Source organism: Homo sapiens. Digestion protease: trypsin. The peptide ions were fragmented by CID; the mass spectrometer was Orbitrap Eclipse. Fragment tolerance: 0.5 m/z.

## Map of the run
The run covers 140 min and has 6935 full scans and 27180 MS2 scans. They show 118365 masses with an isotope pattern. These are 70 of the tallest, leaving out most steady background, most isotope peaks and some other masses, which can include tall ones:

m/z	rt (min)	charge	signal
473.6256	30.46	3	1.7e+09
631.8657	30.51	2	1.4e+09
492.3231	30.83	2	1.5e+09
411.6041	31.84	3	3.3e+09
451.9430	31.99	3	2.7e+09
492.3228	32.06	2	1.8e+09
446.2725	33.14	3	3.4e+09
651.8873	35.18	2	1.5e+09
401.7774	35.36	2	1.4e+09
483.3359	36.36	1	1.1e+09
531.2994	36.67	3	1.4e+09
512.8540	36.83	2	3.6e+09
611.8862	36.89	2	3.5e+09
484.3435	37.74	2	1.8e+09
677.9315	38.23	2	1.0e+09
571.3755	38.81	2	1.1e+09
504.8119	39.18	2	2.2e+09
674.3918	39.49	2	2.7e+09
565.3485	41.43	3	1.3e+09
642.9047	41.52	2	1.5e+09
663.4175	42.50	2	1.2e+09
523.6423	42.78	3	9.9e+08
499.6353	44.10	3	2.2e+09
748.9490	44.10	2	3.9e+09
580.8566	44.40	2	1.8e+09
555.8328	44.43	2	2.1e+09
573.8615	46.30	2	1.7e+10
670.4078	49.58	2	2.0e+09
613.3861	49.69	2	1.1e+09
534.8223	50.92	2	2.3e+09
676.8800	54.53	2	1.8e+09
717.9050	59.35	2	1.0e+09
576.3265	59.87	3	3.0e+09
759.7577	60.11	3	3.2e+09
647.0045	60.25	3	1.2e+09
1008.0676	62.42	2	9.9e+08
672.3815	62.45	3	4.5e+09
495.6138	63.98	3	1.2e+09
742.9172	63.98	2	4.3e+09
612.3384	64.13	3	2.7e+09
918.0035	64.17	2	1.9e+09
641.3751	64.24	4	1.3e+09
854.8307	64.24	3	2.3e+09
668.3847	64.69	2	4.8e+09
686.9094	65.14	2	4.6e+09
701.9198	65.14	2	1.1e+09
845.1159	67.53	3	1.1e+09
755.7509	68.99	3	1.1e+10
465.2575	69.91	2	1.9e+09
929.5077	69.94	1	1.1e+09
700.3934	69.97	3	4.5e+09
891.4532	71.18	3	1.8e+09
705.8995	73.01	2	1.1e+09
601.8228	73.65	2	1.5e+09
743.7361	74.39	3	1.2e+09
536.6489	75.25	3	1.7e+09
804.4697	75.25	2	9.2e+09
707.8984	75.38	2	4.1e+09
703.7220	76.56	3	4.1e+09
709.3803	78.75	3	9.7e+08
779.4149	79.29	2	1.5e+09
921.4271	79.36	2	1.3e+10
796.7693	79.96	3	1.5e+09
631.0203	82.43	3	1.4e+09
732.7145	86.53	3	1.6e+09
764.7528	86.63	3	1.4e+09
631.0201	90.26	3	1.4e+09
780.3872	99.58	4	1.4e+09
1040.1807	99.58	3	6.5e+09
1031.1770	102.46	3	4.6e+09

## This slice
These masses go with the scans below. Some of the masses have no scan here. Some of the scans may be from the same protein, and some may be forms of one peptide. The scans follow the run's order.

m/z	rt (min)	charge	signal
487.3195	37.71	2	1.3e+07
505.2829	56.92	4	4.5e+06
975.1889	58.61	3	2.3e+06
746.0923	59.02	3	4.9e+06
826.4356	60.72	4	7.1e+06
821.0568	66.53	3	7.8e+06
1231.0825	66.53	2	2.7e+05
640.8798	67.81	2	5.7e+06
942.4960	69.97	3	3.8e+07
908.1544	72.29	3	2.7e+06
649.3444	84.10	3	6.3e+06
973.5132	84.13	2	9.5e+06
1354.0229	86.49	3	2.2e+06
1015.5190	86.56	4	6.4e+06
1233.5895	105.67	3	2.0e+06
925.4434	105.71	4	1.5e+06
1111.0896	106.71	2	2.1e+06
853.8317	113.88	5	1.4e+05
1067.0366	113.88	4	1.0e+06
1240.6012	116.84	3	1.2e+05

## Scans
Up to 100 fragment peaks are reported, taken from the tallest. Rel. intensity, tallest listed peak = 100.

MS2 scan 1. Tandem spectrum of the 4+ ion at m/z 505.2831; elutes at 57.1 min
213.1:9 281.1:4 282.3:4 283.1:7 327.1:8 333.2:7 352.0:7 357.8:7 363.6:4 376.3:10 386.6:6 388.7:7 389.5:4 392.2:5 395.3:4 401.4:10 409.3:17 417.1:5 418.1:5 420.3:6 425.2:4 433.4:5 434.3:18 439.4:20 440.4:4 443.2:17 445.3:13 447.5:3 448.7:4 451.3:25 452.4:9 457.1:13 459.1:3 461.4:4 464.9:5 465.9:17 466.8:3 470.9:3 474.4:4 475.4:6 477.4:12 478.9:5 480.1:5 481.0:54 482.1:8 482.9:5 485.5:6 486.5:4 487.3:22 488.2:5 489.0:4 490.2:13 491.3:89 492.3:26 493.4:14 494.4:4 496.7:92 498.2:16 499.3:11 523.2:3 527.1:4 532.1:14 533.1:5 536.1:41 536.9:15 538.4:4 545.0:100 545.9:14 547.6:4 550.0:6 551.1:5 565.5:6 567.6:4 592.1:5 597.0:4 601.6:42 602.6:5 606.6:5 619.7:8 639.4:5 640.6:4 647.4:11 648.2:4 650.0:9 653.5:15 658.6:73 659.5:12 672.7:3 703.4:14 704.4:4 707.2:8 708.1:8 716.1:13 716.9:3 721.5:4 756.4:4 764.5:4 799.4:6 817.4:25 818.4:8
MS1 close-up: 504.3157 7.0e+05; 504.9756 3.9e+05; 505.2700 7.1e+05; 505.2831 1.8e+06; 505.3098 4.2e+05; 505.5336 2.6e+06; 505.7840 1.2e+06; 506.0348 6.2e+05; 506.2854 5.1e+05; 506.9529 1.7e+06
Interpretation: [+304.2071]-ADPDNLQALHTLHLR, confident, 99%
Protein: Calpain-5 (CAPN5, O15484)
Identified fragments:
545.0  y9++
491.3  b2
658.6  y11++
481.0  y8++
601.6  y10++
492.3  b2 13C
817.4  b5
703.4  b4
716.1  y12++
445.3  y7++
376.3  b1
401.4  y10+++
818.4  b5 13C
639.4  y5
425.2  y3
538.4  y4
704.4  b4 13C

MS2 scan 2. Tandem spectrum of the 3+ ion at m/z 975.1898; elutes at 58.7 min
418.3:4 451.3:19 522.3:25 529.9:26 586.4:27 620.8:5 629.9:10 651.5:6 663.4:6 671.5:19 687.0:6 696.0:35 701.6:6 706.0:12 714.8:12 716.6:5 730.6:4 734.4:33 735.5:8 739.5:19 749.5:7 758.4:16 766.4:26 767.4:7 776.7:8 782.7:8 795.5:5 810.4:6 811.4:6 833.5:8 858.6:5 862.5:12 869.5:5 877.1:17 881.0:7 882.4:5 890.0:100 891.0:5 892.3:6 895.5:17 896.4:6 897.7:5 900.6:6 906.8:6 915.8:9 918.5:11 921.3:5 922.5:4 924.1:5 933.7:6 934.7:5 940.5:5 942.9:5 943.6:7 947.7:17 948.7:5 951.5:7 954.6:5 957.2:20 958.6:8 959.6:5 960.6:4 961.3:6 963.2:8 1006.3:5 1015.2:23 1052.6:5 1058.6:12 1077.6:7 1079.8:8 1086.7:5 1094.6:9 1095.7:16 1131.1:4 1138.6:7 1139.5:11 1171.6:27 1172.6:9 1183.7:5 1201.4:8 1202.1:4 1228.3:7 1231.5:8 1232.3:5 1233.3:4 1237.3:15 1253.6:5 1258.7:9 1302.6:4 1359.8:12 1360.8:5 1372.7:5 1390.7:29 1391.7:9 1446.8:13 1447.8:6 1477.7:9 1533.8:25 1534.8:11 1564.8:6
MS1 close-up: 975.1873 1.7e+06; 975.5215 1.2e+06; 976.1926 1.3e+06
Interpretation: [+304.2071]-LGSTAPQVLSTSSPAQQAEN[+0.9840]EAK[+304.2071], confident, 98%
Protein: NSFL1 cofactor p47 (NSFL1C, Q9UNZ2)
Identified fragments:
696.0  y10++
734.4  b5
1390.7  y10
1171.6  b9
586.4  b9++
529.9  b8++
766.4  y4
1533.8  b13
522.3  y2
1015.2  b18++
451.3  y1
671.5  b11-H2O++
739.5  y11++
877.1  y14++
895.5  y5
1095.7  y18++
758.4  b13-H2O++
1237.3  b22++
1446.8  b12
1058.6  b8
1359.8  b11
1534.8  b13 13C
629.9  b10++
915.8  b16++
1258.7  b10
1477.7  y11
1172.6  b9 13C
1094.6  y7
1391.7  y10 13C
833.5  y13++
782.7  y12++
735.5  b5 13C
1077.6  y7-NH3
651.5  y3
933.7  y15++
896.4  y5 13C
1564.8  y12
1447.8  b12 13C
663.4  b4
1372.7  y10-H2O
1253.6  y22++
1360.8  b11 13C
418.3  b1
1131.1  y19++

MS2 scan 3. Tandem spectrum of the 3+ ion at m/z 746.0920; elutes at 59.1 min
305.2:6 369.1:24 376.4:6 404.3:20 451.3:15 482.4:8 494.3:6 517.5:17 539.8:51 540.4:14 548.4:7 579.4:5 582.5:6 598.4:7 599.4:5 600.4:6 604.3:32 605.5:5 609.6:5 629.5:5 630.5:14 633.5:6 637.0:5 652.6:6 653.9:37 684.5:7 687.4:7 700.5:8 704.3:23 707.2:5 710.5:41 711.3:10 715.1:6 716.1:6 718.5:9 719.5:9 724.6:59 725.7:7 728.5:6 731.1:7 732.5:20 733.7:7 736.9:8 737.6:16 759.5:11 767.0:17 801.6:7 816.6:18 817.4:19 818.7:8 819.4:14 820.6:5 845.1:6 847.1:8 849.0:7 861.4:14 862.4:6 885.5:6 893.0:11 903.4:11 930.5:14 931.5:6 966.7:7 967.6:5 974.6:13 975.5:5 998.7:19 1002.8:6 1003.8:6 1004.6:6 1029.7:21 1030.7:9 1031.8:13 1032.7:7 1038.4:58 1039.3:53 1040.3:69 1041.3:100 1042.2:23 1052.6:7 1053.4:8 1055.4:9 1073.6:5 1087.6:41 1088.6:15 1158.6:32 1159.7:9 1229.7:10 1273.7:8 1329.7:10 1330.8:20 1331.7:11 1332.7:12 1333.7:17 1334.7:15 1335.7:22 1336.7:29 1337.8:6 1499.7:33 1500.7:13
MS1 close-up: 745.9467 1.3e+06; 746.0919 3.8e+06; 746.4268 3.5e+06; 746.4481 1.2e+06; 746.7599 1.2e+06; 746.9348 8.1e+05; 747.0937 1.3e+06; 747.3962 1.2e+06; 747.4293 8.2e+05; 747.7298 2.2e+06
Interpretation: [+304.2071]-K[+304.2071]PEDEVLIC[+57.0215]IQQR, confident, 99%
Protein: Calpain-5 (CAPN5, O15484)
Identified fragments:
539.8  b4++
710.5  b7++
653.9  b6++
1499.7  y12
604.3  b5++
1158.6  y9
704.3  y5
1029.7  y8
817.4  y6
816.6  b2-H2O
767.0  b8++
737.6  b1
930.5  y7
1031.8  b12++
1500.7  y12 13C
903.4  b10++
1159.7  y9 13C
1030.7  y8 13C
1273.7  y10
482.4  b3++
847.1  b9++
687.4  y5-NH3
931.5  y7 13C

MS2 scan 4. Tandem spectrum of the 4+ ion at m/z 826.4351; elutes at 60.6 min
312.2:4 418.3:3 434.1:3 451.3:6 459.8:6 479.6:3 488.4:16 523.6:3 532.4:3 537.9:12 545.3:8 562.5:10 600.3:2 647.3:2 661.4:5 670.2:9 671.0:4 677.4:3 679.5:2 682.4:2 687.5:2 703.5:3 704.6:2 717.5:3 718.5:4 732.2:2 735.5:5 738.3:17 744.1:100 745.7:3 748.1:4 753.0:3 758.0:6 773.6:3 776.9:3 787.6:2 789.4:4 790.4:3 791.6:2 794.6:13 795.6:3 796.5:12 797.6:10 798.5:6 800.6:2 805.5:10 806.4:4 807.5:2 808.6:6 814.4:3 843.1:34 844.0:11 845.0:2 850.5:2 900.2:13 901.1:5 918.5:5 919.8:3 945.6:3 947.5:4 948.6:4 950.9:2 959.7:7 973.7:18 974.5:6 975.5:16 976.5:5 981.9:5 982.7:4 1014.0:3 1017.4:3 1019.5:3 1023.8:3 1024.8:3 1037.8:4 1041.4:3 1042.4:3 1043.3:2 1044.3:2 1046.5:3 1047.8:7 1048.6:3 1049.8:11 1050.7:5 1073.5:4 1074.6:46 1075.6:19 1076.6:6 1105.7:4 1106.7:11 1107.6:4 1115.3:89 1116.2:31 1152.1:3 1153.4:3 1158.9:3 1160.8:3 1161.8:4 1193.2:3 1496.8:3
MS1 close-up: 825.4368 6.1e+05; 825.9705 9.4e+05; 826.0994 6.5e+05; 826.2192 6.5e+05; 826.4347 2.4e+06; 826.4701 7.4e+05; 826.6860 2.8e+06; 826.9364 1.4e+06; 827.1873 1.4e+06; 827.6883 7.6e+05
Interpretation: [+304.2071]-LNEQEGVPSVFNPPPSRPLQVNTADHR, confident, 99%
Protein: FAS-associated factor 2 (FAF2, Q96CS3)
Identified fragments:
744.1  y20+++
1115.3  y20++
1074.6  b7
843.1  y15++
1075.6  b7 13C
973.7  y17++
488.4  b6++
975.5  b6
900.2  y16++
794.6  y14++
537.9  b7++
562.5  y15+++
976.5  b6 13C
918.5  b5
661.4  b3
312.2  y2
789.4  b4
532.4  b2
418.3  b1
1193.2  y22++

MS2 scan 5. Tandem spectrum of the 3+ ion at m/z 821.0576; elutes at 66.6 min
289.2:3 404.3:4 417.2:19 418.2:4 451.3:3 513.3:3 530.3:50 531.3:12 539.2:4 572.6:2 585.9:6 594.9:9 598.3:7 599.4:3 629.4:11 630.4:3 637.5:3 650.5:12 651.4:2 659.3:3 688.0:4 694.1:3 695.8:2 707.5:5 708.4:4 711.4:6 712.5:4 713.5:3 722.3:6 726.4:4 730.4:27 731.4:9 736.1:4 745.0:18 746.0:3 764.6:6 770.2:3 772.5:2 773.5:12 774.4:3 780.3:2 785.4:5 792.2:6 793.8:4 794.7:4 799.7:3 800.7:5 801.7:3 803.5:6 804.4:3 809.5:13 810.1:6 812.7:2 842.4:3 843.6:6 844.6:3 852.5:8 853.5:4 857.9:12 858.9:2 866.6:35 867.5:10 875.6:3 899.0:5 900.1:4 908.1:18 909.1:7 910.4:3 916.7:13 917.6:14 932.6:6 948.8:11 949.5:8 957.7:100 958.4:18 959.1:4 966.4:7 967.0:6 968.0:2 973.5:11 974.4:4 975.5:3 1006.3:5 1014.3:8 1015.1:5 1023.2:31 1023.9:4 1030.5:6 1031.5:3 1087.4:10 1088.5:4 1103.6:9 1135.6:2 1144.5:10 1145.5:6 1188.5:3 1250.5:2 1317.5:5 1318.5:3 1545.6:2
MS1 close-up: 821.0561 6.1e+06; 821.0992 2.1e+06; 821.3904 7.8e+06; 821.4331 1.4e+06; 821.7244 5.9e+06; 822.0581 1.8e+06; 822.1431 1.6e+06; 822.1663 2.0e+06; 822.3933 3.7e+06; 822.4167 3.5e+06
Interpretation: [+304.2071]-VYC[+57.0215]DMNTENGGWTVIQNR, confident, 99%
Protein: Fibrinogen beta chain (FGB, P02675)
Identified fragments:
957.7  b14-H2O++
530.3  y4
866.6  b12++
1023.2  b15++
730.4  y6
417.2  y3
908.1  b13-H2O++
745.0  y13++ or b10++
916.7  y7 or b13++
773.5  b11++
857.9  b12-H2O++ or b12-NH3++
531.3  y4 13C
629.4  y5
973.5  y8
1087.4  b6
1144.5  y10 or b17++
731.4  y6 13C
594.9  b7++
966.4  b14++
1030.5  y9
1317.5  b8
974.4  y8 13C
688.0  y12++
1088.5  b6 13C
418.2  y3 13C
404.3  b1
289.2  y2
842.4  b4
513.3  y4-NH3
1031.5  y9 13C
1188.5  b7
630.4  y5 13C
1318.5  b8 13C
637.5  y11++
1545.6  b11

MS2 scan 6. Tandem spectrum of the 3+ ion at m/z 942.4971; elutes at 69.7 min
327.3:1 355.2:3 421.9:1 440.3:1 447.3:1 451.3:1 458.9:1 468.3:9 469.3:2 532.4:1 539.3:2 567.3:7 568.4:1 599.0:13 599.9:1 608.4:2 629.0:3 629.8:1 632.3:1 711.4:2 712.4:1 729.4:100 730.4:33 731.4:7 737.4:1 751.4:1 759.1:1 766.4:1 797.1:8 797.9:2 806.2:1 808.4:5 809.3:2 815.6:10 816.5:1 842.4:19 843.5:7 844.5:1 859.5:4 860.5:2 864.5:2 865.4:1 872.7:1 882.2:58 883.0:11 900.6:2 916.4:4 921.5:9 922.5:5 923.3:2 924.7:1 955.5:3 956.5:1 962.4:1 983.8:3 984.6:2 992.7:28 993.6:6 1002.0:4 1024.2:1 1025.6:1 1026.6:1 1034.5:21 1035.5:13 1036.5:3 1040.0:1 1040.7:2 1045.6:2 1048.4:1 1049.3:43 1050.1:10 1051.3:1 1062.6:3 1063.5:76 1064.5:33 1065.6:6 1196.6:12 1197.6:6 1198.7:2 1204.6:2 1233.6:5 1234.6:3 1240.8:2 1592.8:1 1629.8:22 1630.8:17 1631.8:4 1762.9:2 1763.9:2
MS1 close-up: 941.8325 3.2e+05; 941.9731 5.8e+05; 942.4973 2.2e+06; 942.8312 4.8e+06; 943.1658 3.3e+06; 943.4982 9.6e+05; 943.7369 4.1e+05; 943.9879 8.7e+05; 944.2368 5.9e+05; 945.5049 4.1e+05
Interpretation: [+304.2071]-GPTGIEGFP[+15.9949]GP[+15.9949]P[+15.9949]GLP[+15.9949]GAIIPGQTGNR, likely, 75%
Protein: Collagen alpha-3(IV) chain (COL4A3, Q01955), if the peptide is right
Identified fragments:
729.4  y7
1063.5  b8
882.2  y18++
1049.3  b19++
1064.5  b8 13C
992.7  b18++
1629.8  b14
842.4  y8
1630.8  b14 13C
599.0  y12++
1196.6  y12
815.6  b14++
797.1  y16++
843.5  y8 13C
1197.6  y12 13C
1233.6  b10
859.5  b6
916.4  b7
1234.6  b10 13C
860.5  b6 13C
1763.9  y18 13C
1762.9  y18
1592.8  y16

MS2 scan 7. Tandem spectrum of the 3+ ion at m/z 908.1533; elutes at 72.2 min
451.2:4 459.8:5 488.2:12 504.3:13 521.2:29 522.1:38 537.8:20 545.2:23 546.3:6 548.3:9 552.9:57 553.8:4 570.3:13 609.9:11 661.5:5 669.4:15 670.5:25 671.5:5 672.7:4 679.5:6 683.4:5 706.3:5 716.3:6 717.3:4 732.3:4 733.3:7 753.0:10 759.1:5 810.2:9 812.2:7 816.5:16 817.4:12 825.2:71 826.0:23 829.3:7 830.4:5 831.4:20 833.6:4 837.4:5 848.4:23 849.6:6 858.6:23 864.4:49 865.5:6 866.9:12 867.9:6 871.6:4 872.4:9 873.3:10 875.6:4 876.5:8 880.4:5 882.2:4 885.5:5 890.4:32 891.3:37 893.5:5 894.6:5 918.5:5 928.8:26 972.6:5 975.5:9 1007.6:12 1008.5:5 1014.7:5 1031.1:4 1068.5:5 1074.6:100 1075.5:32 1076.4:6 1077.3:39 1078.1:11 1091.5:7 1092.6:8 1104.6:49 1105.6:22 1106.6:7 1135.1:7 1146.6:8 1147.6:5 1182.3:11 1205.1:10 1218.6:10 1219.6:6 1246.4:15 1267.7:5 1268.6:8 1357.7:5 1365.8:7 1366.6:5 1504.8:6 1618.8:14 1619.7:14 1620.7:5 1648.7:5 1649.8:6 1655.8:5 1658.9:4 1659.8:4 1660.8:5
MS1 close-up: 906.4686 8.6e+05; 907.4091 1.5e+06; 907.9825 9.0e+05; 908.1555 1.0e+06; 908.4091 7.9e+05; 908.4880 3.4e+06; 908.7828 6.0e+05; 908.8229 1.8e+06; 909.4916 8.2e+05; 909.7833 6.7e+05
Against scan 4, this peptide measures about 580.27 Da lighter. The peaks in common include scan 4's b3, b5, b6 and b7. Shifted by that mass, divided by the ion's charge: that scan's y15++ to 552.9 (y10++ here), y16++ to 609.9 (y11++ here), y17++ to 683.4 (y12++ here), y20++ to 825.2 (y15++ here).
Interpretation: [+304.2071]-LNEQEGVPSVFNPPPSRPLQVN, confident, 99%
Protein: FAS-associated factor 2 (FAF2, Q96CS3)
Identified fragments:
1074.6  b7
825.2  y15++
552.9  y10++
1104.6  y10
1077.3  b17++
1075.5  b7 13C
858.6  b13++
1105.6  y10 13C
1246.4  b20++
1618.8  b12
1619.7  b12 13C
504.3  a2 or y9++
570.3  y5
1007.6  y9
609.9  y11++
1182.3  b19++
1218.6  y11
753.0  b11++
810.2  b12++
975.5  b6
1365.8  y12
1219.6  y11 13C
1504.8  b11
1008.5  y9 13C
661.5  b3
918.5  b5
893.5  y8-NH3
1357.7  b10
683.4  y12++
1366.6  y12 13C

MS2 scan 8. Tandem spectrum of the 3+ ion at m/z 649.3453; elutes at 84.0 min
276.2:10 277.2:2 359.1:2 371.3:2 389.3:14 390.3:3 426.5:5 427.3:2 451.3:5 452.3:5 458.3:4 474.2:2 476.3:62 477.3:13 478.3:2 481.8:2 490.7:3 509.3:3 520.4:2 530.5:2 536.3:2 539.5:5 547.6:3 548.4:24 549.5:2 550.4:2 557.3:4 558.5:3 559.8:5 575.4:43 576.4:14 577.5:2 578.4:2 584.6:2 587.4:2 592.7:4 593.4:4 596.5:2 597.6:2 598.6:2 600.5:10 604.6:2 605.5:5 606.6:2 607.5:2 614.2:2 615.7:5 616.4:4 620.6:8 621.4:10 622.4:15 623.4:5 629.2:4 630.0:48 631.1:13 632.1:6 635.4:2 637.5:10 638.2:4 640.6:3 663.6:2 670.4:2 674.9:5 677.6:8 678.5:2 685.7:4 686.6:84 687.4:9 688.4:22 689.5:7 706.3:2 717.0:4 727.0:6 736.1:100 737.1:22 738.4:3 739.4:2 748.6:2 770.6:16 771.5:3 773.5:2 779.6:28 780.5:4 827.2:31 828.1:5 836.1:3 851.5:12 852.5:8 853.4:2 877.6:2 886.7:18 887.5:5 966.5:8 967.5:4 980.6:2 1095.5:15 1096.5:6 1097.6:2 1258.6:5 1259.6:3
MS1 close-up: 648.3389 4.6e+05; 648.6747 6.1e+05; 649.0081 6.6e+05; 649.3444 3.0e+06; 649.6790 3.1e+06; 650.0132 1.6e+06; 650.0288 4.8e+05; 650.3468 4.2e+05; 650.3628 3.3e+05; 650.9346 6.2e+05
Interpretation: [+304.2071]-FGIDDQDYLVSLTR, confident, 99%
Protein: Phosphatidylinositol 5-phosphate 4-kinase type-2 gamma (PIP4K2C, Q8TBX8)
Identified fragments:
736.1  b10++
686.6  b9++
476.3  y4
630.0  b8++
575.4  y5
827.2  b12-H2O++
779.6  b11++
548.4  b7++
688.4  y6
886.7  b13++
770.6  b11-H2O++
1095.5  b7
622.4  b3
389.3  y3
576.4  y5 13C
477.3  y4 13C
851.5  y7
276.2  y2
966.5  y8
677.6  b9-H2O++
689.5  y6 13C
1096.5  b7 13C
1258.6  b8
623.4  b3 13C
967.5  y8 13C
458.3  y4-H2O
557.3  y5-H2O
1259.6  b8 13C
390.3  y3 13C
509.3  b2
980.6  b6
670.4  y6-H2O

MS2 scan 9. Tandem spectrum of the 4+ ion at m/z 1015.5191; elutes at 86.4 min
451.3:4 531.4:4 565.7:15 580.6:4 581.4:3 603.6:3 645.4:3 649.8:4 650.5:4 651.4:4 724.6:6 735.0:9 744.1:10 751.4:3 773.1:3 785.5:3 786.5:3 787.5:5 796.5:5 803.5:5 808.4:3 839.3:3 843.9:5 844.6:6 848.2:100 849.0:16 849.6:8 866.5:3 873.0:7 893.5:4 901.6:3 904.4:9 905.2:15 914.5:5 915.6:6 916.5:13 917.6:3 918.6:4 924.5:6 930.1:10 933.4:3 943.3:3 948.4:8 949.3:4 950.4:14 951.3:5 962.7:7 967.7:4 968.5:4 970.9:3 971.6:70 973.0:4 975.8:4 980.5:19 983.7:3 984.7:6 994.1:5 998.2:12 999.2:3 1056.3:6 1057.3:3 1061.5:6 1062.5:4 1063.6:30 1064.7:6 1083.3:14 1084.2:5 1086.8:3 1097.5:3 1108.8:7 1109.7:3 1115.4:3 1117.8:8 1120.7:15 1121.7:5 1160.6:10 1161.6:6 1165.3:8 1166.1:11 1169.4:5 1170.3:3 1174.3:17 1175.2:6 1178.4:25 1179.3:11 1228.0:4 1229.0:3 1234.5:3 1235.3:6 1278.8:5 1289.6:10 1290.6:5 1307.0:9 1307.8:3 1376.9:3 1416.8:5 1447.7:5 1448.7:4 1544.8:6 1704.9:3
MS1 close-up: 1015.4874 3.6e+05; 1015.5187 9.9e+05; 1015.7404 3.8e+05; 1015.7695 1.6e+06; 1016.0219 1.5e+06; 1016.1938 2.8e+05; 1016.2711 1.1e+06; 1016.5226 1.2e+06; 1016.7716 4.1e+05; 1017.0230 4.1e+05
Interpretation: [+304.2071]-STYEEFVEGTGSLDEDTSLPEGLK[+304.2071]DWNK[+304.2071], confident, 99%
Protein: Mitochondrial inner membrane m-AAA protease component AFG3L2 (AFG3L2, Q9Y4W6)
Identified fragments:
848.2  y9++
1178.4  y15++
1174.3  b19-H2O++
1120.7  y14++
1083.3  b17++
1160.6  b7
1289.6  b8
735.0  y7++
1307.0  y18++
1117.8  b18-H2O++
948.4  y11++
1161.6  b7 13C
1061.5  b6
1290.6  b8 13C
914.5  b5
1447.7  b10
451.3  y1
1448.7  b10 13C
1062.5  b6 13C
751.4  y3
866.5  y4
1704.9  b13
785.5  b4

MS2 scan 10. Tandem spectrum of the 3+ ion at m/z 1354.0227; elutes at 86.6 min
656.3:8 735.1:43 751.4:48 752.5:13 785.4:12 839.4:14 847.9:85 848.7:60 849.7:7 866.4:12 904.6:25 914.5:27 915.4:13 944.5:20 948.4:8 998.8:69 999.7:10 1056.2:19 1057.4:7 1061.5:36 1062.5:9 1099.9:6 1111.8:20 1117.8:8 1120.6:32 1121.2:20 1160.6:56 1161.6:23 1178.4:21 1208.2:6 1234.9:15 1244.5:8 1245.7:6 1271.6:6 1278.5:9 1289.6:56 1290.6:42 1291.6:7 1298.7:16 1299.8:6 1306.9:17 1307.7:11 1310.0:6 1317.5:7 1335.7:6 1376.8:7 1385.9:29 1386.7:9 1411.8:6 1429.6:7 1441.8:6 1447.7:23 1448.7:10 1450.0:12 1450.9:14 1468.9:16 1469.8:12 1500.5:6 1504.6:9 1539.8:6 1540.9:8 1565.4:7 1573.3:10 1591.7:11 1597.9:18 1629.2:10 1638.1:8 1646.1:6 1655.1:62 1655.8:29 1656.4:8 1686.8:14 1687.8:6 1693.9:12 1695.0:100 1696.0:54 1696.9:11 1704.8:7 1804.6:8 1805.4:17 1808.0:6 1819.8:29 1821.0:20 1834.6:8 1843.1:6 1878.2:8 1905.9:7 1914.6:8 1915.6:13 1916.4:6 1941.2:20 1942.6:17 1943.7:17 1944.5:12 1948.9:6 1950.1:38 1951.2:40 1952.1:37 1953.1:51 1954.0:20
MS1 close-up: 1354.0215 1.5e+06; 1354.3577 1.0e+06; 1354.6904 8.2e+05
Interpretation: [+304.2071]-STYEEFVEGTGSLDEDTSLPEGLK[+304.2071]DWNK[+304.2071] with an M+1 precursor, confident, 99%
Protein: Mitochondrial inner membrane m-AAA protease component AFG3L2 (AFG3L2, Q9Y4W6)
Identified fragments:
1695.0  y9
847.9  y9++
998.8  y12++
1655.1  b25++
1160.6  b7
1289.6  b8
1696.0  y9 13C
751.4  y3
735.1  y7++
1290.6  b8 13C
1061.5  b6
1120.6  y14++
1819.8  b14
1385.9  y20++
914.5  b5
904.6  y10++
1161.6  b7 13C
1447.7  b10
1178.4  y15++
1821.0  b14 13C
1056.2  y13++
1597.9  y8
1306.9  y18++
1468.9  y7
1298.7  y5
1234.9  y16++
1686.8  b13-H2O
752.5  y3 13C
915.4  b5 13C
1469.8  y7 13C
785.4  b4
866.4  y4
1591.7  b12
1448.7  b10 13C
1573.3  y23++
1062.5  b6 13C
1278.5  y17++
1504.6  b11
1638.1  y24++
1834.6  y27++
656.3  b3
1376.8  y20-H2O++
1704.8  b13
1429.6  b10-H2O
1299.8  y5 13C
1808.0  y10
1271.6  b8-H2O
1948.9  b15
1687.8  b13-H2O 13C
1411.8  y6

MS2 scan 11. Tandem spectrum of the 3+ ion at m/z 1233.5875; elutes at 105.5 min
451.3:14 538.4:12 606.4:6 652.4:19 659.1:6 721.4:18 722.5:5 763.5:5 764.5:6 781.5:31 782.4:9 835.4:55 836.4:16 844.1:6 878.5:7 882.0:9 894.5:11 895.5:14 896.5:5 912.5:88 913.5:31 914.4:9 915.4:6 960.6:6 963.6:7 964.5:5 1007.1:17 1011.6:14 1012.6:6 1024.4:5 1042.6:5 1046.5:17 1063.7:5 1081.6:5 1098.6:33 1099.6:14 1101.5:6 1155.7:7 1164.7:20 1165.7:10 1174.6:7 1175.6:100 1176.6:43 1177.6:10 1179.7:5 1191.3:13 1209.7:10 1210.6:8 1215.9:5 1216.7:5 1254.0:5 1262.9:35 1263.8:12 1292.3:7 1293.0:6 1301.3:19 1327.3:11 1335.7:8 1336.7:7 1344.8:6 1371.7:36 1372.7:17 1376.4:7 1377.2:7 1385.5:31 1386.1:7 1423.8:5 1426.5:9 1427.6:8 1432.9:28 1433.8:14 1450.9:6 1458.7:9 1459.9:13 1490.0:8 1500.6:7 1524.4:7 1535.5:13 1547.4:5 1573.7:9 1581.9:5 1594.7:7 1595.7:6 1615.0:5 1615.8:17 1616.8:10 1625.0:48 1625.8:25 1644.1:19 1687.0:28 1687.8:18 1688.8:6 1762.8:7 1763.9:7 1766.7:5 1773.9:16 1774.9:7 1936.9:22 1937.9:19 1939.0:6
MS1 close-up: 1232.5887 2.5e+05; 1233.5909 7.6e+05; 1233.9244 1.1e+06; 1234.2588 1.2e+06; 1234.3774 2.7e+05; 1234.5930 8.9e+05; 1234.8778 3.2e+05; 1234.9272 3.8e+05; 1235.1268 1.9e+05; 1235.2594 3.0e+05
Interpretation: [+304.2071]-GMLDNPNEPVSDLSYFDC[+57.0215]IESVMENSK[+304.2071], confident, 99%
Protein: Talin-2 (TLN2, Q9Y4G6)
Identified fragments:
1175.6  b8
912.5  y5
835.4  b5
1625.0  b26++
1176.6  b8 13C
1371.7  b10
1262.9  y19++
1098.6  y7
781.5  y4
1385.5  b22-H2O++
913.5  y5 13C
1432.9  y22++
1687.0  b13
1936.9  b15
1164.7  y17++
1301.3  b20++
1937.9  b15 13C
652.4  y3
1687.8  b13 13C
721.4  b4
1007.1  y14++
1372.7  b10 13C
1046.5  b7
1615.8  y11
836.4  b5 13C
1773.9  b14
451.3  y1
1099.6  y7 13C
1011.6  y6
895.5  y5-NH3
1459.9  b23++
538.4  y2
1327.3  y20++
894.5  y5-H2O
1616.8  y11 13C
1209.7  y8-H2O
1573.7  b12
882.0  y12++
782.4  y4 13C
1458.7  b11
1490.0  y23++
1335.7  b21-H2O++
1594.7  y25-H2O++
963.6  y13++
1762.8  y12
1774.9  b14 13C
1763.9  y12 13C
878.5  b14-H2O++
1500.6  y10
1524.4  b24++
844.1  b13++
1012.6  y6 13C
1450.9  b23-H2O++
1344.8  b21++
764.5  y4-NH3
606.4  b3
1423.8  y22-H2O++
1063.7  y15++
722.5  b4 13C
763.5  y4-H2O
896.5  y5-NH3 13C
1081.6  y7-NH3
1547.4  y24++
1042.6  b16++

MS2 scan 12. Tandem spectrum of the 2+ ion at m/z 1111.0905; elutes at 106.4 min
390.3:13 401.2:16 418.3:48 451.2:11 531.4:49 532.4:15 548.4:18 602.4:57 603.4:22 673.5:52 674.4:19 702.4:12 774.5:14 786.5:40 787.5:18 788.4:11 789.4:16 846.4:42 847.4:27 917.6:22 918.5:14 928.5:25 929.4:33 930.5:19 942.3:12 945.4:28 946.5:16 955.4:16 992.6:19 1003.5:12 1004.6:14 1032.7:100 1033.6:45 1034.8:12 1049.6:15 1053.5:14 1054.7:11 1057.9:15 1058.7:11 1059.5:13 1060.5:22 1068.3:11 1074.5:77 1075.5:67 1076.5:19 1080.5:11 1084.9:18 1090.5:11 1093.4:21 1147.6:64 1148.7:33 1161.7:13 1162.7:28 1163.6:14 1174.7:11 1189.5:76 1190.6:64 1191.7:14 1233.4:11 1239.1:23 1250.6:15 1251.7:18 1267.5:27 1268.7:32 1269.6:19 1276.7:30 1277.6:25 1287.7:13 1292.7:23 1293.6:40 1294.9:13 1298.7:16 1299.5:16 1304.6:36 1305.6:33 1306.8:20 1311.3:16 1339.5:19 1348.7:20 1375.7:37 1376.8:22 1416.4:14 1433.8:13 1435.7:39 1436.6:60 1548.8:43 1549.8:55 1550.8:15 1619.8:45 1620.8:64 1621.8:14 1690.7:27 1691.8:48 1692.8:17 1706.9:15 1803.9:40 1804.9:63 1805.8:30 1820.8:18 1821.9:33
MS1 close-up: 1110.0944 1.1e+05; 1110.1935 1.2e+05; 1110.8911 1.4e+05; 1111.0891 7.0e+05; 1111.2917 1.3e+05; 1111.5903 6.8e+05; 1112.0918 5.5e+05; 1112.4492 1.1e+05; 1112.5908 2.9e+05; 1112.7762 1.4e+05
Interpretation: [+304.2071]-LLAALMDDEVGSGEDLLR, confident, 99%
Protein: Talin-2 (TLN2, Q9Y4G6)
Identified fragments:
1032.7  b7
1074.5  y10
1189.5  y11
1190.6  y11 13C
1147.6  b8
602.4  b3
673.5  b4
531.4  b2
418.3  b1
1619.8  y15
1033.6  b7 13C
1548.8  y14
846.4  y8
1803.9  y17
786.5  b5
1435.7  y13
1375.7  b10
1304.6  y12
1305.6  y12 13C
1148.7  b8 13C
1276.7  b9
945.4  y9
847.4  y8 13C
1690.7  y16
1277.6  b9 13C
928.5  y9-NH3
917.6  b6
603.4  b3 13C
1376.8  b10 13C
674.4  b4 13C
1820.8  b15
787.5  b5 13C
401.2  y3
946.5  y9 13C
789.4  y7
532.4  b2 13C
1004.6  a7
918.5  b6 13C
390.3  a1
702.4  y6

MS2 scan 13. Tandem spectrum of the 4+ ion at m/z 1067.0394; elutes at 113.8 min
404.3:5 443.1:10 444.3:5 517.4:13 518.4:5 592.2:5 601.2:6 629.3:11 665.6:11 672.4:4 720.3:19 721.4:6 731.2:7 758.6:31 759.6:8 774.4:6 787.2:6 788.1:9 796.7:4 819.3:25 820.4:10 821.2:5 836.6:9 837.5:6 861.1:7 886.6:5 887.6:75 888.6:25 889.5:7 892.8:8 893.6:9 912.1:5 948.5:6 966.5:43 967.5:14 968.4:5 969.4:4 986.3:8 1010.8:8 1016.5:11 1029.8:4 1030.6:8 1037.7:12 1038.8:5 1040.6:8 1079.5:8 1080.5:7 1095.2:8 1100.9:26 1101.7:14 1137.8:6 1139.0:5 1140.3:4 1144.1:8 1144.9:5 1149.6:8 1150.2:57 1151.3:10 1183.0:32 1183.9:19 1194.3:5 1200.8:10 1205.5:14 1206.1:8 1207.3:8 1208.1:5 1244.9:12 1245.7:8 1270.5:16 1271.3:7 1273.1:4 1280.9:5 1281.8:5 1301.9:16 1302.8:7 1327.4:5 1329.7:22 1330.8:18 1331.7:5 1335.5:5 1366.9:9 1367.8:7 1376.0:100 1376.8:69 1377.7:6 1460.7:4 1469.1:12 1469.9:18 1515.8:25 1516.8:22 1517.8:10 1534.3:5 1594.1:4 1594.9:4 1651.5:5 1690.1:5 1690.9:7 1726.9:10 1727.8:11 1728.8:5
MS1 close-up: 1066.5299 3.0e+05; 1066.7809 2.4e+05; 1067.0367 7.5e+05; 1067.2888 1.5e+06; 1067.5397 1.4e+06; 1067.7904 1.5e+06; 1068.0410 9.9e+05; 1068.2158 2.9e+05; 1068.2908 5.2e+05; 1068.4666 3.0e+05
Interpretation: [+304.2071]-VLPC[+57.0215]IPSEEWPNPPTLQEAGLSHTEVLFVQDLTDE, probable, 90%
Protein: FAS-associated factor 2 (FAF2, Q96CS3)
Identified fragments:
1376.0  y25++
887.6  b5
966.5  y8
758.6  b10++
819.3  y7
888.6  b5 13C
1515.8  b10
1329.7  b9
1516.8  b10 13C
720.3  y6
1330.8  b9 13C
1270.5  y23++
967.5  y8 13C
517.4  b2
1469.1  y26++
665.6  b9++
1726.9  b12
820.4  y7 13C
1366.9  y25-H2O++
1079.5  y9
774.4  b4
721.4  y6 13C
948.5  y8-H2O
1690.1  y30++
592.2  y5
404.3  b1
1327.4  y24++
518.4  b2 13C

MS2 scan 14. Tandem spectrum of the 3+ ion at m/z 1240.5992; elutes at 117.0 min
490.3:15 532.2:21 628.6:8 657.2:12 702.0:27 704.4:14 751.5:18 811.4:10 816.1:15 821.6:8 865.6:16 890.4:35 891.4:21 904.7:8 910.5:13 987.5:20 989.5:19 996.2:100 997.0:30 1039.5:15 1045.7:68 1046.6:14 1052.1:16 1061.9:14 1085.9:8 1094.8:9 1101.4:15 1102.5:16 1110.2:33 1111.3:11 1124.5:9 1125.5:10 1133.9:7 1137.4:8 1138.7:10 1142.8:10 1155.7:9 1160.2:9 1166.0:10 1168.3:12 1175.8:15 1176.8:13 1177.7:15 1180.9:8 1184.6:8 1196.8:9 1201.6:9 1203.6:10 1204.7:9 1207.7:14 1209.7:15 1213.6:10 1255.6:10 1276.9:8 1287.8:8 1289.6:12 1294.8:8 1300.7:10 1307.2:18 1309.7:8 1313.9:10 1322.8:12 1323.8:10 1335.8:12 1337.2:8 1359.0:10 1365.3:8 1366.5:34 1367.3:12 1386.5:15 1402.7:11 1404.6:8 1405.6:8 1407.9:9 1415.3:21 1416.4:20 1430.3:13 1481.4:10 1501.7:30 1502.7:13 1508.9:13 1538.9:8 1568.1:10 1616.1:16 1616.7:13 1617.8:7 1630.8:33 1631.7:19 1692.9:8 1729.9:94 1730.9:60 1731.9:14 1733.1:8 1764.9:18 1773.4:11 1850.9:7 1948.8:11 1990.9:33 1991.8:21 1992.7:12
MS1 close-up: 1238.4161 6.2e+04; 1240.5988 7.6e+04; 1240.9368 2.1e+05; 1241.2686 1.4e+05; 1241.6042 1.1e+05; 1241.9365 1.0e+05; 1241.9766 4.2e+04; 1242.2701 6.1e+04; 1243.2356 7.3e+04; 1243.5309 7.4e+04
Interpretation: [+304.2071]-FSGTNVETDFVEVPSQM[+15.9949]LENWVWDVDSLR, confident, 99%
Protein: Neurolysin, mitochondrial (NLN, Q9BYT8)
Identified fragments:
996.2  y16++
1729.9  b13
1045.7  y17++
1730.9  b13 13C
890.4  y7
1366.5  b21++
1990.9  y16
1110.2  y18++
1630.8  b12
1501.7  b11
891.4  y7 13C
1991.8  y16 13C
989.5  y8
1631.7  b12 13C
1616.1  b25++
490.3  y4
1039.5  b7
704.4  y6
1502.7  b11 13C
910.5  b6
1508.9  b23++
1289.6  y10
1773.4  b28++
1402.7  b10
1255.6  b9
1142.8  b18-H2O++
811.4  b5

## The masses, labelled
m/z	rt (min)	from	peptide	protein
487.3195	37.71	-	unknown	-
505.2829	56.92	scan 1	[+304.2071]-ADPDNLQALHTLHLR	CAPN5
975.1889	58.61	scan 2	[+304.2071]-LGSTAPQVLSTSSPAQQAEN[+0.9840]EAK[+304.2071]	NSFL1C
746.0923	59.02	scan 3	[+304.2071]-K[+304.2071]PEDEVLIC[+57.0215]IQQR	CAPN5
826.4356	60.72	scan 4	[+304.2071]-LNEQEGVPSVFNPPPSRPLQVNTADHR	FAF2
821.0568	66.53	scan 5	[+304.2071]-VYC[+57.0215]DMNTENGGWTVIQNR	FGB
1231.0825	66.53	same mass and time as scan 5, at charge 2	[+304.2071]-VYC[+57.0215]DMNTENGGWTVIQNR	FGB
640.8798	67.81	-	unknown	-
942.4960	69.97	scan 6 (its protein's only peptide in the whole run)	[+304.2071]-GPTGIEGFP[+15.9949]GP[+15.9949]P[+15.9949]GLP[+15.9949]GAIIPGQTGNR (uncertain)	COL4A3, if the peptide is right (rests on one peptide)
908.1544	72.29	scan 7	[+304.2071]-LNEQEGVPSVFNPPPSRPLQVN	FAF2
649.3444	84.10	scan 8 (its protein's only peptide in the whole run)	[+304.2071]-FGIDDQDYLVSLTR	PIP4K2C (rests on one peptide)
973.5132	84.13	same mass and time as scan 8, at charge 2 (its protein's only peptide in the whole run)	[+304.2071]-FGIDDQDYLVSLTR	PIP4K2C (rests on one peptide)
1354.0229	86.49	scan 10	[+304.2071]-STYEEFVEGTGSLDEDTSLPEGLK[+304.2071]DWNK[+304.2071] with an M+1 precursor	AFG3L2
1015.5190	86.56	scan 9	[+304.2071]-STYEEFVEGTGSLDEDTSLPEGLK[+304.2071]DWNK[+304.2071]	AFG3L2
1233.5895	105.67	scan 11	[+304.2071]-GMLDNPNEPVSDLSYFDC[+57.0215]IESVMENSK[+304.2071]	TLN2
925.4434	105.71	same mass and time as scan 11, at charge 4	[+304.2071]-GMLDNPNEPVSDLSYFDC[+57.0215]IESVMENSK[+304.2071]	TLN2
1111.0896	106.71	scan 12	[+304.2071]-LLAALMDDEVGSGEDLLR	TLN2
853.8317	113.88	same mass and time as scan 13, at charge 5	[+304.2071]-VLPC[+57.0215]IPSEEWPNPPTLQEAGLSHTEVLFVQDLTDE	FAF2
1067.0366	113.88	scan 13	[+304.2071]-VLPC[+57.0215]IPSEEWPNPPTLQEAGLSHTEVLFVQDLTDE	FAF2
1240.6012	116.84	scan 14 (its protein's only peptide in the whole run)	[+304.2071]-FSGTNVETDFVEVPSQM[+15.9949]LENWVWDVDSLR	NLN (rests on one peptide)

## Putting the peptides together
- Scans 1 and 3: 2 peptides of Calpain-5 (CAPN5, O15484). These scans cover residues 396-408 and 599-613 of its 640 residues.
- Scans 4, 7 and 13: 3 peptides of FAS-associated factor 2 (FAF2, Q96CS3). These scans cover residues 51-77 and 411-445 of its 445 residues.
- Scans 11 and 12: 2 peptides of Talin-2 (TLN2, Q9Y4G6). These scans cover residues 596-613 and 1377-1403 of its 2542 residues.